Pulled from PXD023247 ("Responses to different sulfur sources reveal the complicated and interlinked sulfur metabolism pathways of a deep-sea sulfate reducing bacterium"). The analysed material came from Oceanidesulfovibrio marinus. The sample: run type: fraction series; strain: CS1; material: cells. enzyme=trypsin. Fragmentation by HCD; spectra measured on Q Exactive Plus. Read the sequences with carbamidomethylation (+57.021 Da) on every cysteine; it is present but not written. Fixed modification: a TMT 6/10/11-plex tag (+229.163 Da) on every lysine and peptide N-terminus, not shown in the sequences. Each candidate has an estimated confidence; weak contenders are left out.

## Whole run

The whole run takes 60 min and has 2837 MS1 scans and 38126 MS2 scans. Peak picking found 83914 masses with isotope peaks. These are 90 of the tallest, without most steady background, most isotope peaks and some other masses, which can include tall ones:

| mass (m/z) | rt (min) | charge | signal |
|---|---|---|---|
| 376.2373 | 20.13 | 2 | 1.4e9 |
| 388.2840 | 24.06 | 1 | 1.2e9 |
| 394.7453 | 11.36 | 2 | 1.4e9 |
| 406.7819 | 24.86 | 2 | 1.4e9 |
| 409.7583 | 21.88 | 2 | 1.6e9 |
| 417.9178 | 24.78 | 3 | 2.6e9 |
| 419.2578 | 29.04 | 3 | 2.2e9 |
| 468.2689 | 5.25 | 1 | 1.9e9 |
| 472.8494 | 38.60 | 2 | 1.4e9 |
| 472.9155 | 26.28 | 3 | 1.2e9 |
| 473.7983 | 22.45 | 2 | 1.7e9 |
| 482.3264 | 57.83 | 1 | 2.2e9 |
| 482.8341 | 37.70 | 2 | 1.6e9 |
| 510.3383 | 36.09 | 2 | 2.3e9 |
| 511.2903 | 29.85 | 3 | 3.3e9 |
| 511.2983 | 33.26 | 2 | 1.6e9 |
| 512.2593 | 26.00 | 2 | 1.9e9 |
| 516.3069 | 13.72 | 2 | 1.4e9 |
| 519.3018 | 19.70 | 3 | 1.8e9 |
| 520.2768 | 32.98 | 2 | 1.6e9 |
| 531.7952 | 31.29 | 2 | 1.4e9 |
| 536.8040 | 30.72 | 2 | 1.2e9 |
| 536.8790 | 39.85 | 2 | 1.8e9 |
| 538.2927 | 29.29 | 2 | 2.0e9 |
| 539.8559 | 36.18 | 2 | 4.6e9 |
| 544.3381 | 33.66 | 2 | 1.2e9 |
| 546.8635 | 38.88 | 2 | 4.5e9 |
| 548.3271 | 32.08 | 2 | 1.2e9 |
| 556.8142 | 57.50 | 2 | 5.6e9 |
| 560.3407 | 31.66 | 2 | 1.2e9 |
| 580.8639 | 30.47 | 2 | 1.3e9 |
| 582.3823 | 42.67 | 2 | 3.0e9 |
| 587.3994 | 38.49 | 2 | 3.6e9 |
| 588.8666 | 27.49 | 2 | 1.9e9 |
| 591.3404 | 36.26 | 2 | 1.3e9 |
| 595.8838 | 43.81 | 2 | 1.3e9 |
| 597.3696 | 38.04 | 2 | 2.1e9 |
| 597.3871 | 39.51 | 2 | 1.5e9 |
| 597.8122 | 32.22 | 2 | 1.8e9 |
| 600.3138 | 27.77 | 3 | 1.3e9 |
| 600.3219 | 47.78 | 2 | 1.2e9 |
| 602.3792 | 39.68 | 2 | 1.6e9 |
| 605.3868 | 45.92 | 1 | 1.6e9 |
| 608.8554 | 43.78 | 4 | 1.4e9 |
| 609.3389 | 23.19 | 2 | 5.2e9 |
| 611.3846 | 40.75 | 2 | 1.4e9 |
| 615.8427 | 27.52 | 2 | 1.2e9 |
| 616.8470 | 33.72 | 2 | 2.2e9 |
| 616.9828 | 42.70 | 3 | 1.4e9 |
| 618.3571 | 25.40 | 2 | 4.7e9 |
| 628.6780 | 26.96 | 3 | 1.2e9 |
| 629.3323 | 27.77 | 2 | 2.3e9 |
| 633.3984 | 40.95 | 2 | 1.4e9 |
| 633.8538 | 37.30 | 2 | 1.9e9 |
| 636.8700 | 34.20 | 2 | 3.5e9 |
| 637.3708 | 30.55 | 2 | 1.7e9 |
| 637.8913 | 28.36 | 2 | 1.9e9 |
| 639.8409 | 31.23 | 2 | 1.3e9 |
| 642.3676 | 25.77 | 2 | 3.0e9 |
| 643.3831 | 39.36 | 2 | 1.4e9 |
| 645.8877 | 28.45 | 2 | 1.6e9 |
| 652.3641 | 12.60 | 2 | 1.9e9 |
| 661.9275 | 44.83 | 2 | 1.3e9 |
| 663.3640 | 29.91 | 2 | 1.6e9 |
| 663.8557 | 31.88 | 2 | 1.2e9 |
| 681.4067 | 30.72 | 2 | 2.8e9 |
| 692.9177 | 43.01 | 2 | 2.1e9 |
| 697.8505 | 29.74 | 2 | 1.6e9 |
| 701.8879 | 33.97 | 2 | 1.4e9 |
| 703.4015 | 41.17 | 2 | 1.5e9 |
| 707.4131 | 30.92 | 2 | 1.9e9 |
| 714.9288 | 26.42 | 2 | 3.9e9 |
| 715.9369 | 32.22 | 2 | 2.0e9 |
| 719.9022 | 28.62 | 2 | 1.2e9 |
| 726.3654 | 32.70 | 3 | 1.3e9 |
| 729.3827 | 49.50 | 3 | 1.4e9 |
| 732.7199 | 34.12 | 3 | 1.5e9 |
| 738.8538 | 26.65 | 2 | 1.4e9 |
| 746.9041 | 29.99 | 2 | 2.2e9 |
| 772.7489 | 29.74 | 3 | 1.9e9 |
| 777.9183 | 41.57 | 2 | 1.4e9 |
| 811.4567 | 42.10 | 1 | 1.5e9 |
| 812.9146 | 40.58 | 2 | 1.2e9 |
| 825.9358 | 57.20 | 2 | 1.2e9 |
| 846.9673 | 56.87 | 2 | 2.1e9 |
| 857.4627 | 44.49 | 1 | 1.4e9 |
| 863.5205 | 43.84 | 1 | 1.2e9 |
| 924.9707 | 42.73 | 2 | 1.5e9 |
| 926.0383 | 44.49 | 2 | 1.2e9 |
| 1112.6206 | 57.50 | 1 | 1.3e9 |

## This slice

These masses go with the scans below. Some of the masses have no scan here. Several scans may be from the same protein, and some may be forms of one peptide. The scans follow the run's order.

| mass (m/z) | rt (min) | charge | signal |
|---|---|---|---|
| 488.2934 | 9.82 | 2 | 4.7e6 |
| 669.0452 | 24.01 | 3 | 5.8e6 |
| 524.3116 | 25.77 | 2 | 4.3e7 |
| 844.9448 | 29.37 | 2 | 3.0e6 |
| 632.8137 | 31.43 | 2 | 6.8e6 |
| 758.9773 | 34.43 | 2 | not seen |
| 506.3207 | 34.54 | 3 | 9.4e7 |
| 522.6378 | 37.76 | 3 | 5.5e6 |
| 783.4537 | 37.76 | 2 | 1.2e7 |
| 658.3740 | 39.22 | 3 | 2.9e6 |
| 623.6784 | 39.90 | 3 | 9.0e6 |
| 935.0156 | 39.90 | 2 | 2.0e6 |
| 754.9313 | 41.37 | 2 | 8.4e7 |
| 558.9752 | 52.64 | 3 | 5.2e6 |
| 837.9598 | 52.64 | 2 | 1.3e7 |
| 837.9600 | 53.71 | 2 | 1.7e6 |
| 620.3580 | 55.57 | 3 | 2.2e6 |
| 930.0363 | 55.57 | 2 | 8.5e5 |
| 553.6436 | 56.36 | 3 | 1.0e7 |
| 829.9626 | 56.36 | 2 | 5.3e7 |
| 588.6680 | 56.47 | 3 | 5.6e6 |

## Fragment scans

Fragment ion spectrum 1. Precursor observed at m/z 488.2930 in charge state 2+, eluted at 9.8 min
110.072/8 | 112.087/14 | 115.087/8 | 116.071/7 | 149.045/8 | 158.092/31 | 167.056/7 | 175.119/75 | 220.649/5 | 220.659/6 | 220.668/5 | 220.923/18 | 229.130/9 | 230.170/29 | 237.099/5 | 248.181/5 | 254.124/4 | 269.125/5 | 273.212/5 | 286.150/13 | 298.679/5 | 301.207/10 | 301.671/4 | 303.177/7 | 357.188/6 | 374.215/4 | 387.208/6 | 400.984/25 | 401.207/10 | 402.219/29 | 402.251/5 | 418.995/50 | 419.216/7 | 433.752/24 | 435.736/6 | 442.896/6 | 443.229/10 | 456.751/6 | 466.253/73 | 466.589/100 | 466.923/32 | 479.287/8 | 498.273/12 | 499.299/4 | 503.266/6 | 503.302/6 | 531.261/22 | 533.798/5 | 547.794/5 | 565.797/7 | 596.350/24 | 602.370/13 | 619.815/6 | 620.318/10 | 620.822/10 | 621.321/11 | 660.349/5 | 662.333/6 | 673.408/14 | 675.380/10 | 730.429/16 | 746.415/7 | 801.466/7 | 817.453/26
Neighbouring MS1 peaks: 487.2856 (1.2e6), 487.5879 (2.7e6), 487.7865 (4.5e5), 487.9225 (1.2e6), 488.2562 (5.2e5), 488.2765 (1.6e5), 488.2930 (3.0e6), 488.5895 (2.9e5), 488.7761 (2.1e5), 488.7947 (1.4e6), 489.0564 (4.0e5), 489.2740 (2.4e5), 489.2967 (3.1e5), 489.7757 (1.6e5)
Possible identities:
  ATTVAGAR (prob. 99%)
Protein: Carbamoyl phosphate synthase large chain (carB, A0ABX6NID7)
Fragment matches: 175.119: y1+, 158.092: y1-NH3+, 230.170: cleaved tag, 730.429: b6+, 112.087: imm. R-NH3, 673.408: b5+, 602.370: b4+, 286.150: y3-NH3+, 675.380: y7+, 301.207: b1+, 229.130: y2-NH3+, 479.287: parent-H2O++, 801.466: b7+, 303.177: y3+, 503.302: b3+, 357.188: y4-NH3+, 273.212: a1+, 402.251: b2+, 374.215: y4+

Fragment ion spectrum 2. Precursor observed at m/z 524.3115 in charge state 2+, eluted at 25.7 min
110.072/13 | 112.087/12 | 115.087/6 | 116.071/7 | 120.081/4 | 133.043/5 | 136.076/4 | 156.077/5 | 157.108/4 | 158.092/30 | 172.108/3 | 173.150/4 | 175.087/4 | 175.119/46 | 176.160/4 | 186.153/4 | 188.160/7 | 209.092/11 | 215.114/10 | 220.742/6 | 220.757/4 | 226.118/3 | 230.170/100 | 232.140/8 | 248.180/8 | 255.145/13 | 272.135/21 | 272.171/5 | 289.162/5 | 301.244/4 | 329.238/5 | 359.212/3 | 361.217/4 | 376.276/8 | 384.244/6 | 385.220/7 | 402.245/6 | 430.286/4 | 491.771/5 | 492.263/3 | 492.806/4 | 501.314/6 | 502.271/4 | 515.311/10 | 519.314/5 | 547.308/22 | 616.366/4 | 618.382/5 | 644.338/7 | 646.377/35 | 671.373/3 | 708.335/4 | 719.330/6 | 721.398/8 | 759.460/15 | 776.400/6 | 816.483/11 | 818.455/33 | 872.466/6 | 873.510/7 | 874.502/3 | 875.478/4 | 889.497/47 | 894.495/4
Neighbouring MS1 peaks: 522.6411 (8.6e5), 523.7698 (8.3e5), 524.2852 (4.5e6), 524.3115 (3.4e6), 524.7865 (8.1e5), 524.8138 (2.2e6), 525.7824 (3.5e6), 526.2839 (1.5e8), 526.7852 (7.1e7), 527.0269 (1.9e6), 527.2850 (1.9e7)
Possible identities:
  PGYVLGGR (prob. 99%)
Protein: Carbamoyl phosphate synthase large chain (carB, A0ABX6NID7)
Fragment matches: 230.170: cleaved tag, 175.119: y1+, 646.377: b4+, 158.092: y1-NH3+, 547.308: b3+, 272.135: y3-NH3+, 759.460: b5+, 112.087: imm. R-NH3, 816.483: b6+, 215.114: y2-NH3+, 232.140: y2+, 721.398: y7+, 873.510: b7+, 385.220: y4-NH3+, 402.245: y4+, 501.314: y5+, 384.244: b2+, 519.314: a3+, 618.382: a4+, 289.162: y3+, 157.108: y1-H2O+, 136.076: imm. Y

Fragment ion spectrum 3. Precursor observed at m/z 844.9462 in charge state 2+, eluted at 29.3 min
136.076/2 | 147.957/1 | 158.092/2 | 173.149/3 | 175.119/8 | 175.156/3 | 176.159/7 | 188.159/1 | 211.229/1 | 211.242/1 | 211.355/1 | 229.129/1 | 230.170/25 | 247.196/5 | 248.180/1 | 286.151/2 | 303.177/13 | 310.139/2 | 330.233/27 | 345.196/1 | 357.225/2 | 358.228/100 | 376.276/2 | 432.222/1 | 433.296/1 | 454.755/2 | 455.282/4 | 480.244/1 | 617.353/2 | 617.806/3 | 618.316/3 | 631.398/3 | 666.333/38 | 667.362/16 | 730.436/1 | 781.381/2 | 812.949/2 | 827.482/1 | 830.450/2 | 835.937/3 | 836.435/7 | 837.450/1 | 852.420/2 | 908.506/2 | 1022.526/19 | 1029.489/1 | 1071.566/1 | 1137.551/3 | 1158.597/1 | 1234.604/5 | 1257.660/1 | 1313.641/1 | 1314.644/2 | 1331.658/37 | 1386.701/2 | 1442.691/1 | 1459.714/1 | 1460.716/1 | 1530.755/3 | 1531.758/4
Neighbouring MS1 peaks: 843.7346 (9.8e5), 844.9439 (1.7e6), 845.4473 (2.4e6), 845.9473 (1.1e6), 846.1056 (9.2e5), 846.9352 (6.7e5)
Possible identities:
  QPPN(deam)GLAYSVEGAR (prob. 99%)
Protein: Carbamoyl phosphate synthase large chain (carB, A0ABX6NID7)
Fragment matches: 358.228: b1+, 666.333: y13++, 1331.658: y13+, 330.233: a1+, 230.170: cleaved tag, 1022.526: y10+, 667.362: b4+, 303.177: y3+, 175.119: y1+, 836.435: parent-NH3++, 1234.604: y12+, 455.282: b2+, 1137.551: y11+, 618.316: y6+, 835.937: parent-H2O++, 617.806: y12++, 136.076: imm. Y, 852.420: y8+, 781.381: y7+, 158.092: y1-NH3+, 1386.701: b11+, 908.506: b7+, 310.139: internal PPN(deam), 286.151: y3-NH3+, 1314.644: y13-H2O+ 13C, 1313.641: y13-H2O+, 1071.566: b8+, 480.244: internal PPN(deam)GL, 1158.597: b9+, 432.222: y4+, 229.129: y2-NH3+, 1257.660: b10+

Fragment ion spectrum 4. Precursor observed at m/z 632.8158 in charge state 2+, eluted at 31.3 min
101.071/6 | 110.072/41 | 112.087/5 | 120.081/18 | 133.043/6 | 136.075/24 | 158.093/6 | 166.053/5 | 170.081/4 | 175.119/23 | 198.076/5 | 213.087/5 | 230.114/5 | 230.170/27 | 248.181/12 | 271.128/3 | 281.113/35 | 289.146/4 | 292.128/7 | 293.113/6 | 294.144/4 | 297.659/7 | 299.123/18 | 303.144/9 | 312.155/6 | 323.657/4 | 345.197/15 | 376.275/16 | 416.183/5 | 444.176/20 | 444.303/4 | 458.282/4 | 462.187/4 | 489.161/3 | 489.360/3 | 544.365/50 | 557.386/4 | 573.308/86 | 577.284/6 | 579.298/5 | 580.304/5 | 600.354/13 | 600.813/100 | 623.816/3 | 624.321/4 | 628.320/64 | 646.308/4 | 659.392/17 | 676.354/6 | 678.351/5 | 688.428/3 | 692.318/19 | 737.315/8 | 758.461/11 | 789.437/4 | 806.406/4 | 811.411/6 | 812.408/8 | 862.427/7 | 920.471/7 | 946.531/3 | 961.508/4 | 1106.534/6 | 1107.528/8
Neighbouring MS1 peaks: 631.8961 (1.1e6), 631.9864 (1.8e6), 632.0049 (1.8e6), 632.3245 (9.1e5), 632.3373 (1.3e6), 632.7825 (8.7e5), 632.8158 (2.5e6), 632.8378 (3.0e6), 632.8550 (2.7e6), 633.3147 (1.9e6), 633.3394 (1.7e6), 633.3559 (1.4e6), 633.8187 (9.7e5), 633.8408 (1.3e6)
Possible identities:
  DLDPWSM(ox)R (prob. 95%)
Protein: Carbamoyl phosphate synthase large chain (carB, A0ABX6NID7)
Fragment matches: 600.813: parent-CH4SO++, 573.308: b3+, 628.320: y5-CH4SO+, 230.170: cleaved tag, 175.119: y1+, 692.318: y5+, 345.197: b1+, 158.093: y1-NH3+, 112.087: imm. R-NH3, 458.282: b2+

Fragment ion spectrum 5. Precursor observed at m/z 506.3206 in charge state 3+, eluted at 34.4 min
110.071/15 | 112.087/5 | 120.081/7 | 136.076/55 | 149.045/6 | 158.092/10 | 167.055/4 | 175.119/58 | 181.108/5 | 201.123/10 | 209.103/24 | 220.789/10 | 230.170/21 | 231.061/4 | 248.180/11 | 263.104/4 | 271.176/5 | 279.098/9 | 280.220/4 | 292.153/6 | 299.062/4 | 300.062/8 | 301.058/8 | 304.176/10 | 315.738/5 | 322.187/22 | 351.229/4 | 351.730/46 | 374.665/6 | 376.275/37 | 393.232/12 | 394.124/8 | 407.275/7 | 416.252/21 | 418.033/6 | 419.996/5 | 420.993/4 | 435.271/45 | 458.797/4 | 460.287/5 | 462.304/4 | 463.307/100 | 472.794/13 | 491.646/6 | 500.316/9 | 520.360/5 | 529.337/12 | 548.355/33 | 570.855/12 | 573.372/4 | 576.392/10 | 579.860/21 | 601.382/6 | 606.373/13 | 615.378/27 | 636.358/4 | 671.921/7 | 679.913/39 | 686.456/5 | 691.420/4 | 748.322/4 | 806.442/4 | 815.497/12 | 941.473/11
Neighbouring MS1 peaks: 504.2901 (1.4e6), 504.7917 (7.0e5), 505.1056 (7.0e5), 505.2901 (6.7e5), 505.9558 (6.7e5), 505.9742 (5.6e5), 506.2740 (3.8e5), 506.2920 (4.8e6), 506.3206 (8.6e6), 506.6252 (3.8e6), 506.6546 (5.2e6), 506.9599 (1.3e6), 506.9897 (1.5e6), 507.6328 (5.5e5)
Possible identities:
  KDELLTAIR (prob. 99%)
Protein: Carbamoyl phosphate synthase large chain (carB, A0ABX6NID7)
Fragment matches: 175.119: y1+, 351.730: b2++, 615.378: b7++, 579.860: b6++, 230.170: cleaved tag, 416.252: b3++, 606.373: b7-H2O++, 472.794: b4++, 815.497: y7+, 570.855: b6-H2O++, 529.337: b5++, 158.092: y1-NH3+, 500.316: parent-H2O+++, 671.921: b8++, 271.176: y2-NH3+, 686.456: y6+, 112.087: imm. R-NH3, 460.287: y4+, 573.372: y5+

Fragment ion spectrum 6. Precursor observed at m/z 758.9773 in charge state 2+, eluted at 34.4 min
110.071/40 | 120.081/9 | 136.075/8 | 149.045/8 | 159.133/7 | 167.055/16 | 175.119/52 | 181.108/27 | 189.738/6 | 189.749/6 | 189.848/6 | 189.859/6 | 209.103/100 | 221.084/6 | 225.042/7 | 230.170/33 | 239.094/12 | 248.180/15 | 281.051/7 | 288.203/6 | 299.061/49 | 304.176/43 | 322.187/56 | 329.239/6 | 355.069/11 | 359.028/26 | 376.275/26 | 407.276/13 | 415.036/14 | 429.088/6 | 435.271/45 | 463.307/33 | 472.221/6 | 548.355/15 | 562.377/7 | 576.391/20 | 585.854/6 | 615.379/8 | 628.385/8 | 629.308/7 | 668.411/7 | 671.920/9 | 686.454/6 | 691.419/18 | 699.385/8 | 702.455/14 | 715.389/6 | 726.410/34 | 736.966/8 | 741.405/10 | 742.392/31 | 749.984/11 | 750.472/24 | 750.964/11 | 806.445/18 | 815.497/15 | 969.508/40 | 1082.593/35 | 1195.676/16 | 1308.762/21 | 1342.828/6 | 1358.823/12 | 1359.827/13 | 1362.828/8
The same neutral mass as scan 5, in a different charge state and at about the same time. Recurring here: scan 5's b7++, b8++, y1+, y6+ and y7+.
Possible identities:
  KDELLTAIR (prob. 90%)
Protein: Carbamoyl phosphate synthase large chain (carB, A0ABX6NID7)
Fragment matches: 175.119: y1+, 230.170: cleaved tag, 815.497: y7+, 702.455: b2+, 671.920: b8++, 615.379: b7++, 1342.828: b8+, 288.203: y2+, 686.454: y6+

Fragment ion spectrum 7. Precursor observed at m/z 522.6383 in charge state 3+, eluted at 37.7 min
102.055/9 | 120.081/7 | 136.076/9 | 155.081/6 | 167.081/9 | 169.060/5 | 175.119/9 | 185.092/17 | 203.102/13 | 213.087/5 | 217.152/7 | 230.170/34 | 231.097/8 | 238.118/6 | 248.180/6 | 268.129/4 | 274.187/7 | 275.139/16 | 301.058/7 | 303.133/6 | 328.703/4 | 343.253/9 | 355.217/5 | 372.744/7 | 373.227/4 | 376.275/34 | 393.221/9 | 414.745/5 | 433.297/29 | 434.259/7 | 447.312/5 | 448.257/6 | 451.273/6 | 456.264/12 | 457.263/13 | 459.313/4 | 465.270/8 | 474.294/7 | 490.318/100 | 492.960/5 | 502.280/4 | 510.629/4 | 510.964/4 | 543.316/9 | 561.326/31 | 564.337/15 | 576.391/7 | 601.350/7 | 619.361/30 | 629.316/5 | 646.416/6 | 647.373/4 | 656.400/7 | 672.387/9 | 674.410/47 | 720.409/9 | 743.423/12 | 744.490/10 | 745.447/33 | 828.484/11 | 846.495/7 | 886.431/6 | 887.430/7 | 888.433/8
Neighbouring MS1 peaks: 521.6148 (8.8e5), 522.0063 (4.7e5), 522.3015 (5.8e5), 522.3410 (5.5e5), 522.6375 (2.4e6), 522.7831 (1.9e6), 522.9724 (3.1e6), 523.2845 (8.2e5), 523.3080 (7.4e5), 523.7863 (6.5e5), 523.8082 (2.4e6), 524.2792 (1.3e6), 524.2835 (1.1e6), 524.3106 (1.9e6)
Possible identities:
  IMSLATTEGGK (prob. 99%)
Protein: Phosphoenolpyruvate-protein phosphotransferase (ptsP, A0A6P1ZKA8)
Fragment matches: 490.318: y3+, 674.410: b4+, 230.170: cleaved tag, 376.275: y1+, 745.447: b5+, 561.326: b3+, 619.361: y4+, 433.297: y2+, 185.092: internal TT-H2O, 203.102: internal TT, 828.484: b6-H2O+, 720.409: y5+, 102.055: imm. E, 543.316: b3-H2O+, 343.253: b1+, 231.097: internal TE, 656.400: b4-H2O+, 217.152: y2++, 601.350: y4-H2O+, 846.495: b6+, 474.294: b2+, 646.416: a4+, 213.087: internal TE-H2O

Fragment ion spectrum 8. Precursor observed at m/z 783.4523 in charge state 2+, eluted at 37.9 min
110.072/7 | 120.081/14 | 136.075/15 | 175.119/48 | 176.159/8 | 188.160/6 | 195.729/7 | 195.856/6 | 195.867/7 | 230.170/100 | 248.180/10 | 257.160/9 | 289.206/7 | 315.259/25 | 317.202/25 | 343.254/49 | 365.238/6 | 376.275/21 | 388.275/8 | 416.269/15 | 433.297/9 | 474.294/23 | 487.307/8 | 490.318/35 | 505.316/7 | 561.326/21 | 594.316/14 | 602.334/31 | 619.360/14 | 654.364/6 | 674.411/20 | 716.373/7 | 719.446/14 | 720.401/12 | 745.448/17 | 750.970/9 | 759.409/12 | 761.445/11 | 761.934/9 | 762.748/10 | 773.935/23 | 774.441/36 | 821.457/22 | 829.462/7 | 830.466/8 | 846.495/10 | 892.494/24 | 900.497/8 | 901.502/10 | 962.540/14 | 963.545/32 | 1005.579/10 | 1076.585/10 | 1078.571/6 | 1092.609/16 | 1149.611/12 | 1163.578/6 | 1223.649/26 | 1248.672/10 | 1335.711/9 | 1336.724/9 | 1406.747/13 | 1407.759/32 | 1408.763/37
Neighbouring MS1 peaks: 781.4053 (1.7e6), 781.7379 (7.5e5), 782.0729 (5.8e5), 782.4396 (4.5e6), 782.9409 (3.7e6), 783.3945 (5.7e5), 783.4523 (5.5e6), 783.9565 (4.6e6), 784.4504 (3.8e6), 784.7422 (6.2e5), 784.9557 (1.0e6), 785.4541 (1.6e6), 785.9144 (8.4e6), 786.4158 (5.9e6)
The same neutral mass as scan 7, at another charge and at about the same time. The peaks in common include scan 7's b3+, b4+, b5+, b6+, y1+, y2+, y3+ and y4+.
Possible identities:
  IMSLATTEGGK (prob. 99%)
Protein: Phosphoenolpyruvate-protein phosphotransferase (ptsP, A0A6P1ZKA8)
Fragment matches: 230.170: cleaved tag, 343.254: b1+, 774.441: parent-H2O++, 490.318: y3+, 602.334: y4-NH3+, 1223.649: y10+, 315.259: a1+, 892.494: y7+, 474.294: b2+, 821.457: y6+, 561.326: b3+, 376.275: y1+, 674.411: b4+, 745.448: b5+, 1092.609: y9+, 416.269: y2-NH3+, 619.360: y4+, 1005.579: y8+, 846.495: b6+, 1076.585: b8+, 433.297: y2+

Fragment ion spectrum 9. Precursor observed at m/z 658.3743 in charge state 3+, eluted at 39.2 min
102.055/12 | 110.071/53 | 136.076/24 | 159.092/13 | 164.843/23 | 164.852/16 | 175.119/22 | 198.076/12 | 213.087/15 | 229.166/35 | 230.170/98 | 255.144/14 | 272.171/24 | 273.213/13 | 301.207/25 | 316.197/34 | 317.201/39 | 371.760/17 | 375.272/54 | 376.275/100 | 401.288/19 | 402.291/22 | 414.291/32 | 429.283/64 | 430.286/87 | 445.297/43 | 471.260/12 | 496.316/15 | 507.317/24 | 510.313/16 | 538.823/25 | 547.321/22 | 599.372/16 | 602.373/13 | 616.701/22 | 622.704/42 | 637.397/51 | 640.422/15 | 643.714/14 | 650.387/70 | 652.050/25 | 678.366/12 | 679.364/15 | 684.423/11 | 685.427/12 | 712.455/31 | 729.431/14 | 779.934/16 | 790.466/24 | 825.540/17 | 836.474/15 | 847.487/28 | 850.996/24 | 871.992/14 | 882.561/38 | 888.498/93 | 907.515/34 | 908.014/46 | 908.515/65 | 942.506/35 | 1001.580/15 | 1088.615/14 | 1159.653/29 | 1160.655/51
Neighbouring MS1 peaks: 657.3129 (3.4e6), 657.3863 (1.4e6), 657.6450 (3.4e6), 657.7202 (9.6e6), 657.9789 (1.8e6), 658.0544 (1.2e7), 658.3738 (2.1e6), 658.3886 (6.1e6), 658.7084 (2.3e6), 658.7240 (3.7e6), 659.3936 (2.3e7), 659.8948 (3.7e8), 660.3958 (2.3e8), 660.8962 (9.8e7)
Possible identities: unassigned

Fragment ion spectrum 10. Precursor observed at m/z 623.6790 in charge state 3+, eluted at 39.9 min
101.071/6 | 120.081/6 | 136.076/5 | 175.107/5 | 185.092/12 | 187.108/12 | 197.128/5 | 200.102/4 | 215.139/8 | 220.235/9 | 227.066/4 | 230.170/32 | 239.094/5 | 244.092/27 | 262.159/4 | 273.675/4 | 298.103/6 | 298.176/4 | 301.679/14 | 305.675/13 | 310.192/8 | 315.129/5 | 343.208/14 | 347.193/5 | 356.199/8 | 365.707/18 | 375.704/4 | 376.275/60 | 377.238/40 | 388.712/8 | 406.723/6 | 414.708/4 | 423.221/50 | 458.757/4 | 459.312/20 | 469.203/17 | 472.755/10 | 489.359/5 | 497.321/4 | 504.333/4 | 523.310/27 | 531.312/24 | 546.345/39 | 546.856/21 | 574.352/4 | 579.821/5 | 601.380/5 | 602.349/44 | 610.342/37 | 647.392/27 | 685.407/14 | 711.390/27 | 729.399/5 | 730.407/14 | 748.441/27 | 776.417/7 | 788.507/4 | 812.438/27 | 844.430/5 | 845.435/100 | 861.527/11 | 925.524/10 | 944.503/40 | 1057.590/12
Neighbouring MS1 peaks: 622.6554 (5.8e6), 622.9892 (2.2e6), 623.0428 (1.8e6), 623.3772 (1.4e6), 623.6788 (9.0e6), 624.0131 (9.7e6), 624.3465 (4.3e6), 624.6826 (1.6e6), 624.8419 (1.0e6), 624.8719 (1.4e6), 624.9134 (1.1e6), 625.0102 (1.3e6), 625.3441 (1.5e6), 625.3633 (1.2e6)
Possible identities:
  FPGAQDVLTTSM(ox)K (prob. 99%)
Protein: Carbamoyl phosphate synthase large chain (carB, A0ABX6NID7)
Fragment matches: 845.435: b6+, 376.275: y1+, 602.349: b4+, 944.503: b7+, 377.238: b1+, 546.345: y3-CH4SO+, 610.342: y3+, 230.170: cleaved tag, 711.390: y4+, 812.438: y5+, 647.392: y4-CH4SO+, 244.092: internal QD, 523.310: y2+, 748.441: y5-CH4SO+, 531.312: b3+, 459.312: y2-CH4SO+, 469.203: internal PGAQD, 730.407: b5+, 305.675: y3++, 1057.590: b8+, 861.527: y6-CH4SO+, 925.524: y6+, 215.139: internal LT, 356.199: y4++, 101.071: imm. Q, 120.081: imm. F, 406.723: y5++, 197.128: internal LT-H2O, 315.129: internal AQD, 347.193: y4-H2O++, 273.675: y3-CH4SO++, 574.352: a4+, 200.102: internal AQ, 262.159: y2++

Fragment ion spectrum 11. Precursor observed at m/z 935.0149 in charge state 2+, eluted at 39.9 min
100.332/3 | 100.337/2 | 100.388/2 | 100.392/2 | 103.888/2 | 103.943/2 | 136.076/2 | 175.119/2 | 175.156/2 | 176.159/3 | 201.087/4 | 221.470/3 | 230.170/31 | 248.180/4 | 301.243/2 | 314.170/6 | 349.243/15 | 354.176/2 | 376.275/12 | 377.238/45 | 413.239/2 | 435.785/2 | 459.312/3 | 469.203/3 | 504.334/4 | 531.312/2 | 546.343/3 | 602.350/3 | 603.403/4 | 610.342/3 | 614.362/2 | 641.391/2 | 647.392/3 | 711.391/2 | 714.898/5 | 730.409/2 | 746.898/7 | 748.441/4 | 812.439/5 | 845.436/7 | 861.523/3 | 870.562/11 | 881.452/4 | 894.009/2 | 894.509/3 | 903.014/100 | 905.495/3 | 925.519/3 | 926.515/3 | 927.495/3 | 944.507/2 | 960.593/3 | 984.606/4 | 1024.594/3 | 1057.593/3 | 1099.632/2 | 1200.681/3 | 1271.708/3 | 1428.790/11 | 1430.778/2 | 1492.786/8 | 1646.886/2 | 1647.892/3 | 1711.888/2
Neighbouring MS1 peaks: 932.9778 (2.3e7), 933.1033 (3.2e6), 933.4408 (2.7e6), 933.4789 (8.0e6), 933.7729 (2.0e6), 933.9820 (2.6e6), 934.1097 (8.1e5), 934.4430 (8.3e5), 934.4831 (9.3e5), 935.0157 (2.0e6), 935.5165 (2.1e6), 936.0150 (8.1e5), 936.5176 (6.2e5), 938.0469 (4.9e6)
The same neutral mass as scan 10, in a different charge state and at about the same time. Recurring here: that scan's b6+, b7+, b8+, y1+, y3+, y4+, y5+ and y6+.
Possible identities:
  FPGAQDVLTTSM(ox)K (prob. 99%)
Protein: Carbamoyl phosphate synthase large chain (carB, A0ABX6NID7)
Fragment matches: 903.014: parent-CH4SO++, 377.238: b1+, 230.170: cleaved tag, 349.243: a1+, 376.275: y1+, 1428.790: y12-CH4SO+, 1492.786: y12+, 845.436: b6+, 746.898: y12++, 714.898: y12-CH4SO++, 812.439: y5+, 748.441: y5-CH4SO+, 469.203: internal PGAQD, 861.523: y6-CH4SO+, 602.350: b4+, 459.312: y2-CH4SO+, 926.515: y6+ 13C, 925.519: y6+, 647.392: y4-CH4SO+, 1024.594: y7+, 546.343: y3-CH4SO+, 610.342: y3+, 1057.593: b8+, 960.593: y7-CH4SO+, 944.507: b7+, 711.391: y4+, 730.409: b5+, 354.176: internal PGAQ, 531.312: b3+

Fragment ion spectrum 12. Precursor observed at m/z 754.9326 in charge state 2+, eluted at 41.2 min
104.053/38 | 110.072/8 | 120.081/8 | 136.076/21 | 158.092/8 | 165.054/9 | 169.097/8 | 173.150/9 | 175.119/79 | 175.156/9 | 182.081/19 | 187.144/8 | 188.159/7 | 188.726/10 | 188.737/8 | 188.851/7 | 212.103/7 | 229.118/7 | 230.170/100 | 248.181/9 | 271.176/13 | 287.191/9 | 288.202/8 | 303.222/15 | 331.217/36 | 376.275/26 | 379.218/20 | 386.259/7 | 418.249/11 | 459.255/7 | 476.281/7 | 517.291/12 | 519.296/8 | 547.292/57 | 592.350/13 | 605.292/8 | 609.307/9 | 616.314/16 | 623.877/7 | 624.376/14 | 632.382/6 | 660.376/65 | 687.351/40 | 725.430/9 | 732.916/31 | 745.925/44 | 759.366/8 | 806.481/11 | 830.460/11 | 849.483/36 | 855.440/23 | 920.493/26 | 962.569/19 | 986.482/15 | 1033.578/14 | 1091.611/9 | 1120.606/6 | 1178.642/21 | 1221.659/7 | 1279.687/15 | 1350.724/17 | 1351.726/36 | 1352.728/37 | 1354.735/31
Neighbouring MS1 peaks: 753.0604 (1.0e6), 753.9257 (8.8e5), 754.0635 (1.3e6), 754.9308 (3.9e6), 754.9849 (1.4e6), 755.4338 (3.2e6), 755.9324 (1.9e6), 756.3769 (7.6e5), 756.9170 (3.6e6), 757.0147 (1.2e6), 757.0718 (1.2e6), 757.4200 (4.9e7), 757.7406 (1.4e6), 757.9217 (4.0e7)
Possible identities:
  TSELPYLSTIR (prob. 99%)
Protein: Diguanylate phosphodiesterase (DQK91_01710, A0A6P1ZLJ6)
Fragment matches: 230.170: cleaved tag, 175.119: y1+, 660.376: b4+, 547.292: b3+, 745.925: parent-H2O++, 849.483: y7+, 331.217: b1+, 920.493: b6+, 136.076: imm. Y, 1178.642: y10+, 962.569: y8+, 303.222: a1+, 1033.578: b7+, 271.176: y2-NH3+, 418.249: b2+, 1091.611: y9+, 519.296: a3+, 288.202: y2+, 158.092: y1-NH3+, 459.255: y4-NH3+, 1221.659: b9+, 476.281: y4+, 632.382: a4+, 1120.606: b8+

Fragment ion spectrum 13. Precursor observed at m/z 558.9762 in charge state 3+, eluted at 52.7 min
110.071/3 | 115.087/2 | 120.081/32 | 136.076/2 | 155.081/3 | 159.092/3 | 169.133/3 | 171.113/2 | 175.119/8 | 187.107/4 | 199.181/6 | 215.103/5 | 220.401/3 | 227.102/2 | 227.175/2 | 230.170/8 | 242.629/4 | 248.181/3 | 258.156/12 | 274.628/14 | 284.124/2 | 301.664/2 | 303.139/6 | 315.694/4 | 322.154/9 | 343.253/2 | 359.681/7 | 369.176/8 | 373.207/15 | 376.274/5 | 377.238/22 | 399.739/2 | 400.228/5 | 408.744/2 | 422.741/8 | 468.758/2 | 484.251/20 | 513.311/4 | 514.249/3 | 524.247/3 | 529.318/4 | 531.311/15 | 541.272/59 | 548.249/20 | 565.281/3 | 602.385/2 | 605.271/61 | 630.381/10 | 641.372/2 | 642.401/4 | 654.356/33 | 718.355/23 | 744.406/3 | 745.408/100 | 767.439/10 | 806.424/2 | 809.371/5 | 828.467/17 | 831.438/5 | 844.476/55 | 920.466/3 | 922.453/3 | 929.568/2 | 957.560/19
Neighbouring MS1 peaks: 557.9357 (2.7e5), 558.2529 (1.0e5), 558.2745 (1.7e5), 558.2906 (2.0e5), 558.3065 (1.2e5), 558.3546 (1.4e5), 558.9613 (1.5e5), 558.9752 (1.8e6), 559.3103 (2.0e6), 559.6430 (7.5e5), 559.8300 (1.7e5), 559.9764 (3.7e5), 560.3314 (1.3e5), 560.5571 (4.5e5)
Possible identities:
  FPGVDVLLGPEM(ox)R (prob. 99%)
Protein: Carbamoyl phosphate synthase large chain (carB, A0ABX6NID7)
Fragment matches: 745.408: b5+, 605.271: y5+, 541.272: y5-CH4SO+, 844.476: b6+, 654.356: y6-CH4SO+, 120.081: imm. F, 718.355: y6+, 377.238: b1+, 484.251: y4-CH4SO+, 548.249: y4+, 957.560: b7+, 531.311: b3+, 274.628: y4++, 258.156: y2-CH4SO+, 630.381: b4+, 767.439: y7-CH4SO+, 322.154: y2+, 175.119: y1+, 230.170: cleaved tag, 369.176: internal PGVD, 359.681: y6++, 199.181: internal LL-CO, 303.139: y5++, 215.103: internal VD, 831.438: y7+, 242.629: y4-CH4SO++, 187.107: internal VD-CO, 155.081: internal PG, 602.385: a4+, 284.124: internal GPE, 171.113: internal LG, 227.175: internal LL, 227.102: internal PE, 929.568: a7+

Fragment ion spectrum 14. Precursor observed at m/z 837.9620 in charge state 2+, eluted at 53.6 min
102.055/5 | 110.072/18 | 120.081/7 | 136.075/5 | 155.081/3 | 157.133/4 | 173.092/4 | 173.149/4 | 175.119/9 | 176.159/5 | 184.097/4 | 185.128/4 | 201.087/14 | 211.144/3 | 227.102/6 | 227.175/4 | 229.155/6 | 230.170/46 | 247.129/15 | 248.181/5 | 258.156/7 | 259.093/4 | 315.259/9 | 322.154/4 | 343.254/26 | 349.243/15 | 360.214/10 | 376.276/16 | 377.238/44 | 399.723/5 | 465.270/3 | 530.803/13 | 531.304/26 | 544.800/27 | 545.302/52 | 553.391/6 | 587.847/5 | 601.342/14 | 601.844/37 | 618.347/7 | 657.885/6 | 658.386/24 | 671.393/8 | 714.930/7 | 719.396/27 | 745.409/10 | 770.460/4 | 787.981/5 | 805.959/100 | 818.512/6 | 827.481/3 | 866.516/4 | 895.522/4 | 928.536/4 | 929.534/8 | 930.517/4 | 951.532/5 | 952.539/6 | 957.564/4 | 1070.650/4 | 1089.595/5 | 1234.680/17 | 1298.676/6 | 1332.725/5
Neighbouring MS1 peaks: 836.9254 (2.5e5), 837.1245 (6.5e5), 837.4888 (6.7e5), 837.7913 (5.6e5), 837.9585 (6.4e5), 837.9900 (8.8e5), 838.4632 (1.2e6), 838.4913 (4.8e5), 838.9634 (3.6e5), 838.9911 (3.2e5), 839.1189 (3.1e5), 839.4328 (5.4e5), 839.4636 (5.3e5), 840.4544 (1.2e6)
The same neutral mass as scan 13, at another charge. Recurring here: that scan's b1+, b5+, b7+, y1+ and y2+.
Possible identities:
  FPGVDVLLGPEM(ox)R (prob. 99%)
Protein: Carbamoyl phosphate synthase large chain (carB, A0ABX6NID7)
Fragment matches: 805.959: parent-CH4SO++, 230.170: cleaved tag, 377.238: b1+, 1234.680: y12-CH4SO+, 349.243: a1+, 745.409: b5+, 175.119: y1+, 258.156: y2-CH4SO+, 120.081: imm. F, 1298.676: y12+, 102.055: imm. E, 1070.650: b8+, 930.517: y8+, 957.564: b7+, 322.154: y2+

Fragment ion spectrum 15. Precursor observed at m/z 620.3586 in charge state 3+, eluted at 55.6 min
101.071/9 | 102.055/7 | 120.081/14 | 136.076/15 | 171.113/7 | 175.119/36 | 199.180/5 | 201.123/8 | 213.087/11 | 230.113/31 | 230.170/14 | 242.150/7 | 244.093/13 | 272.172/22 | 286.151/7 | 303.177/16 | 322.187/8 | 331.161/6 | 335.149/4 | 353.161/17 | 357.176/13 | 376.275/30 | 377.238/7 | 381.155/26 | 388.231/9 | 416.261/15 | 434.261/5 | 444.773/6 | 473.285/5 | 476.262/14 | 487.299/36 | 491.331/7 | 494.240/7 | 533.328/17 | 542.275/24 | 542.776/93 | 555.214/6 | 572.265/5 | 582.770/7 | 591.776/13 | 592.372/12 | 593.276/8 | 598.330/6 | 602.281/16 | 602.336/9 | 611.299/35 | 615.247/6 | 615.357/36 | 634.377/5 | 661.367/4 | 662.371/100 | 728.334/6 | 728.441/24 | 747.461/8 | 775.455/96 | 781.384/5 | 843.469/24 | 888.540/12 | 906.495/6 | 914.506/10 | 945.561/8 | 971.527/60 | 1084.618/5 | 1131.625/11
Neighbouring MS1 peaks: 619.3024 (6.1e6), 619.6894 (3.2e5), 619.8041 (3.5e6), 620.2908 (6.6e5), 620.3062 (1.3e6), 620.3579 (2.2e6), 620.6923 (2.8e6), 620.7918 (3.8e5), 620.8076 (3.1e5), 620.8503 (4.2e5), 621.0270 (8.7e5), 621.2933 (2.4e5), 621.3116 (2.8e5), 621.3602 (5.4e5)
Possible identities:
  FGVELIGADLQAIQR (prob. 99%)
Protein: Carbamoyl phosphate synthase large chain (carB, A0ABX6NID7)
Fragment matches: 662.371: b4+, 775.455: b5+, 971.527: y9+, 175.119: y1+, 615.357: y5+, 487.299: y4+, 728.441: y6+, 843.469: y7+, 533.328: b3+, 303.177: y2+, 416.261: y3+, 120.081: imm. F, 230.170: cleaved tag, 244.093: internal GAD, 357.176: internal DLQ, 888.540: b6+, 1131.625: b9+, 914.506: y8+, 101.071: imm. Q, 747.461: a5+, 945.561: b7+, 171.113: internal IG, 242.150: internal LQ, 102.055: imm. E, 377.238: b1+, 286.151: y2-NH3+, 598.330: y5-NH3+, 1084.618: y10+, 434.261: b2+, 634.377: a4+

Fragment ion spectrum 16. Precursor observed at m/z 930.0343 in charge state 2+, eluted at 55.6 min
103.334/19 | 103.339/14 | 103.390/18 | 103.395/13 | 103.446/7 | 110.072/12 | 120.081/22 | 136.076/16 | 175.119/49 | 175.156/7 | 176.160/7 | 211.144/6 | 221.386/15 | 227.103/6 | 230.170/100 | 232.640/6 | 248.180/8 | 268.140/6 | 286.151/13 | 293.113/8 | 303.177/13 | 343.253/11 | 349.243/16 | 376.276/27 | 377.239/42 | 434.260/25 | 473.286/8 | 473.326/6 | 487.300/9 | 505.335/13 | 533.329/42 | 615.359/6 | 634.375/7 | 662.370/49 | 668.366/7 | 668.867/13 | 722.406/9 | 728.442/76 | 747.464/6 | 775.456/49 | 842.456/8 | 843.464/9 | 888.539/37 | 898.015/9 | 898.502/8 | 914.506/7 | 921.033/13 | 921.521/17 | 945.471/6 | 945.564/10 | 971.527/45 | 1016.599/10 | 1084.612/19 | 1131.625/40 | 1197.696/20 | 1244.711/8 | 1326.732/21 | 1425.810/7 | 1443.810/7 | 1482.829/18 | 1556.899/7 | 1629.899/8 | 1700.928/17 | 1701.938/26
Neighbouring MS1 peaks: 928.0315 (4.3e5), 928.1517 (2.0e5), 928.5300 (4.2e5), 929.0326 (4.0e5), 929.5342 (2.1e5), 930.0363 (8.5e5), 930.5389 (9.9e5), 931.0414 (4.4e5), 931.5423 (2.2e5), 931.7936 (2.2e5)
Same neutral mass as scan 15, at another charge and at about the same time. The peaks in common include that scan's y2+, y4+, y5+, y6+, y7+, y8+, y9+ and y10+.
Possible identities:
  FGVELIGADLQAIQR (prob. 99%)
Protein: Carbamoyl phosphate synthase large chain (carB, A0ABX6NID7)
Fragment matches: 230.170: cleaved tag, 728.442: y6+, 175.119: y1+, 775.456: b5+, 662.370: b4+, 971.527: y9+, 533.329: b3+, 377.239: b1+, 1131.625: b9+, 888.539: b6+, 434.260: b2+, 120.081: imm. F, 1326.732: y12+, 1197.696: y11+, 1084.612: y10+, 1482.829: y14+, 921.521: parent-NH3++, 349.243: a1+, 505.335: a3+, 286.151: y2-NH3+, 921.033: parent-H2O++, 303.177: y2+, 1016.599: b8+, 945.564: b7+, 487.300: y4+, 843.464: y7+, 1244.711: b10+, 1425.810: y13+, 634.375: a4+, 1556.899: b13+, 914.506: y8+, 1443.810: b12+, 747.464: a5+, 615.359: y5+

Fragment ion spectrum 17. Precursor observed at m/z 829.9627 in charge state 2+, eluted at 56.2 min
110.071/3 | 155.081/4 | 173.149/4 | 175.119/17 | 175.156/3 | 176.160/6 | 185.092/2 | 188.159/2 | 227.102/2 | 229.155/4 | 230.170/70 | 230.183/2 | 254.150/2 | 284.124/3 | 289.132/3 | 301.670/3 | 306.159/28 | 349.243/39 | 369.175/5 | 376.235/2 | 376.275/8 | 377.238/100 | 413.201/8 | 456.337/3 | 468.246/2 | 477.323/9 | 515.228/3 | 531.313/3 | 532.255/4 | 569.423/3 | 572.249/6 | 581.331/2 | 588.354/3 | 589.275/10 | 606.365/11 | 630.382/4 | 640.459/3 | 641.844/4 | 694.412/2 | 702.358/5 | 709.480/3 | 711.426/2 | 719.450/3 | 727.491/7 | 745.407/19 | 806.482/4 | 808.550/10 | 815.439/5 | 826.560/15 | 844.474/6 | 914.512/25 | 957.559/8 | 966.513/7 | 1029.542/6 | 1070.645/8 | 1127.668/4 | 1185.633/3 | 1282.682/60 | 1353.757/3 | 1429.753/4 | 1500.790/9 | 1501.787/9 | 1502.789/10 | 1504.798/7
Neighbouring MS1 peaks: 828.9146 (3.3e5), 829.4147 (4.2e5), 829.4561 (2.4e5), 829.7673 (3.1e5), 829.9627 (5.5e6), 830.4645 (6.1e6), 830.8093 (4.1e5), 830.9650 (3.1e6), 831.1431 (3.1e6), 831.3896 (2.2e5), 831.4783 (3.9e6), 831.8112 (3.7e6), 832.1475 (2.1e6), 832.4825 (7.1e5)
Relative to scan 13, the neutral mass is about 16.00 Da lighter. Shared peaks include scan 13's b1+, b3+, b4+, b5+, b6+, b7+ and y1+. Moved by the same mass: scan 13's y2+ to 306.159, y4+ to 532.255, y5+ to 589.275, y6+ to 702.358, y7+ to 815.439.
Possible identities:
  FPGVDVLLGPEMR (prob. 99%)
Protein: Carbamoyl phosphate synthase large chain (carB, A0ABX6NID7)
Fragment matches: 377.238: b1+, 230.170: cleaved tag, 1282.682: y12+, 349.243: a1+, 306.159: y2+, 914.512: y8+, 745.407: b5+, 175.119: y1+, 589.275: y5+, 1070.645: b8+, 957.559: b7+, 572.249: y5-NH3+, 844.474: b6+, 1029.542: y9+, 702.358: y6+, 369.175: internal PGVD, 815.439: y7+, 641.844: y12++, 532.255: y4+, 630.382: b4+, 155.081: internal PG, 1127.668: b9+, 1353.757: b11+, 284.124: internal GPE, 1185.633: y11+, 531.313: b3+, 515.228: y4-NH3+, 289.132: y2-NH3+, 254.150: internal PGV, 227.102: internal PE, 468.246: internal PGVDV, 581.331: internal PGVDVL

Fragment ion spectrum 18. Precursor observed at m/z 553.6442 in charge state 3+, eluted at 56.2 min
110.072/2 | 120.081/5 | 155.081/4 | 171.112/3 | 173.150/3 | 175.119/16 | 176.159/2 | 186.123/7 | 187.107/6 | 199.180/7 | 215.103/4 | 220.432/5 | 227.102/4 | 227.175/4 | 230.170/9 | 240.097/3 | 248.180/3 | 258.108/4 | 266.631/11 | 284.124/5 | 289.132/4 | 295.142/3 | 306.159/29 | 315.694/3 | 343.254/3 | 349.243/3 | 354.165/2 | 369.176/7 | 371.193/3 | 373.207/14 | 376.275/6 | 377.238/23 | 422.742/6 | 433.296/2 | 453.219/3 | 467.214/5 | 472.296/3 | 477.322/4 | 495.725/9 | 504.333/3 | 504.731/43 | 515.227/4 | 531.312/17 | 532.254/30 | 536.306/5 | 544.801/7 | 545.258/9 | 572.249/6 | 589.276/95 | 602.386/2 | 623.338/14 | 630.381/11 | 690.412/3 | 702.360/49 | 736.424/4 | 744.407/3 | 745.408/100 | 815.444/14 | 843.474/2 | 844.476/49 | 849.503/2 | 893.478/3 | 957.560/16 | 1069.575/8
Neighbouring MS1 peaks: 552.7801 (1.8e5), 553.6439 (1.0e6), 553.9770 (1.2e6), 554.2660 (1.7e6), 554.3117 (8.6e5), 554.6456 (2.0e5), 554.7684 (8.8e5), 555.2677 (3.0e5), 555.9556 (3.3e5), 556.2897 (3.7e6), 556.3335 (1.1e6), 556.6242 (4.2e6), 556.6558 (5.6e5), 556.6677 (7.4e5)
The same neutral mass as scan 17, in a different charge state and at about the same time. Recurring here: that scan's b6+, b7+, y1+, y2+, y4+, y5+, y6+ and y7+.
Possible identities:
  FPGVDVLLGPEMR (prob. 99%)
Protein: Carbamoyl phosphate synthase large chain (carB, A0ABX6NID7)
Fragment matches: 745.408: b5+, 589.276: y5+, 844.476: b6+, 702.360: y6+, 532.254: y4+, 306.159: y2+, 377.238: b1+, 531.312: b3+, 957.560: b7+, 175.119: y1+, 815.444: y7+, 266.631: y4++, 630.381: b4+, 230.170: cleaved tag, 369.176: internal PGVD, 199.180: internal LL-CO, 572.249: y5-NH3+, 187.107: internal VD-CO, 284.124: internal GPE, 120.081: imm. F, 215.103: internal VD, 515.227: y4-NH3+, 227.102: internal PE, 155.081: internal PG, 289.132: y2-NH3+, 227.175: internal LL, 371.193: internal GVDV, 349.243: a1+, 171.112: internal LG, 295.142: y5++, 602.386: a4+

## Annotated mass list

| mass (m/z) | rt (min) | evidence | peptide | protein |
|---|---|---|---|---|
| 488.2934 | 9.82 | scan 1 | ATTVAGAR | carB |
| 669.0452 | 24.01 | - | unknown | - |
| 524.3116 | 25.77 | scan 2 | PGYVLGGR | carB |
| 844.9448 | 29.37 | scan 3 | QPPN(deam)GLAYSVEGAR | carB |
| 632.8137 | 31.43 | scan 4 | DLDPWSM(ox)R | carB |
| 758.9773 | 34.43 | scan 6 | KDELLTAIR | carB |
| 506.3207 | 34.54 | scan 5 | KDELLTAIR | carB |
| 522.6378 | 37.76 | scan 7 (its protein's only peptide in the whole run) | IMSLATTEGGK | ptsP (rests on one peptide) |
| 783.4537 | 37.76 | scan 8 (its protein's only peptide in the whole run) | IMSLATTEGGK | ptsP (rests on one peptide) |
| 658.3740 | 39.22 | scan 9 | unknown | - |
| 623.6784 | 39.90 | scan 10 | FPGAQDVLTTSM(ox)K | carB |
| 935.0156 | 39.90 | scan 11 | FPGAQDVLTTSM(ox)K | carB |
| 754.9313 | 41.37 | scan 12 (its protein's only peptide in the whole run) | TSELPYLSTIR | Diguanylate phosphodiesterase (A0A6P1ZLJ6) (rests on one peptide) |
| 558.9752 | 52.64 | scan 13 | FPGVDVLLGPEM(ox)R | carB |
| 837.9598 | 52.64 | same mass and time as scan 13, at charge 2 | FPGVDVLLGPEM(ox)R | carB |
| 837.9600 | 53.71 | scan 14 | FPGVDVLLGPEM(ox)R | carB |
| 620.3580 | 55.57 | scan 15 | FGVELIGADLQAIQR | carB |
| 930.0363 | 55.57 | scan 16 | FGVELIGADLQAIQR | carB |
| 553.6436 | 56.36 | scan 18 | FPGVDVLLGPEMR | carB |
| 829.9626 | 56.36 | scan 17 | FPGVDVLLGPEMR | carB |
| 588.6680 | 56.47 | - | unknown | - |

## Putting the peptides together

- Scans 1, 2, 3, 4, 5, 6, 10, 11, 13, 14, 15, 16, 17 and 18: 8 peptides of Carbamoyl phosphate synthase large chain (carB, A0ABX6NID7). These scans cover residues 111-125, 366-378, 428-436, 702-715, 729-736, 894-901, 918-930 and 1060-1067 of its 1095 residues.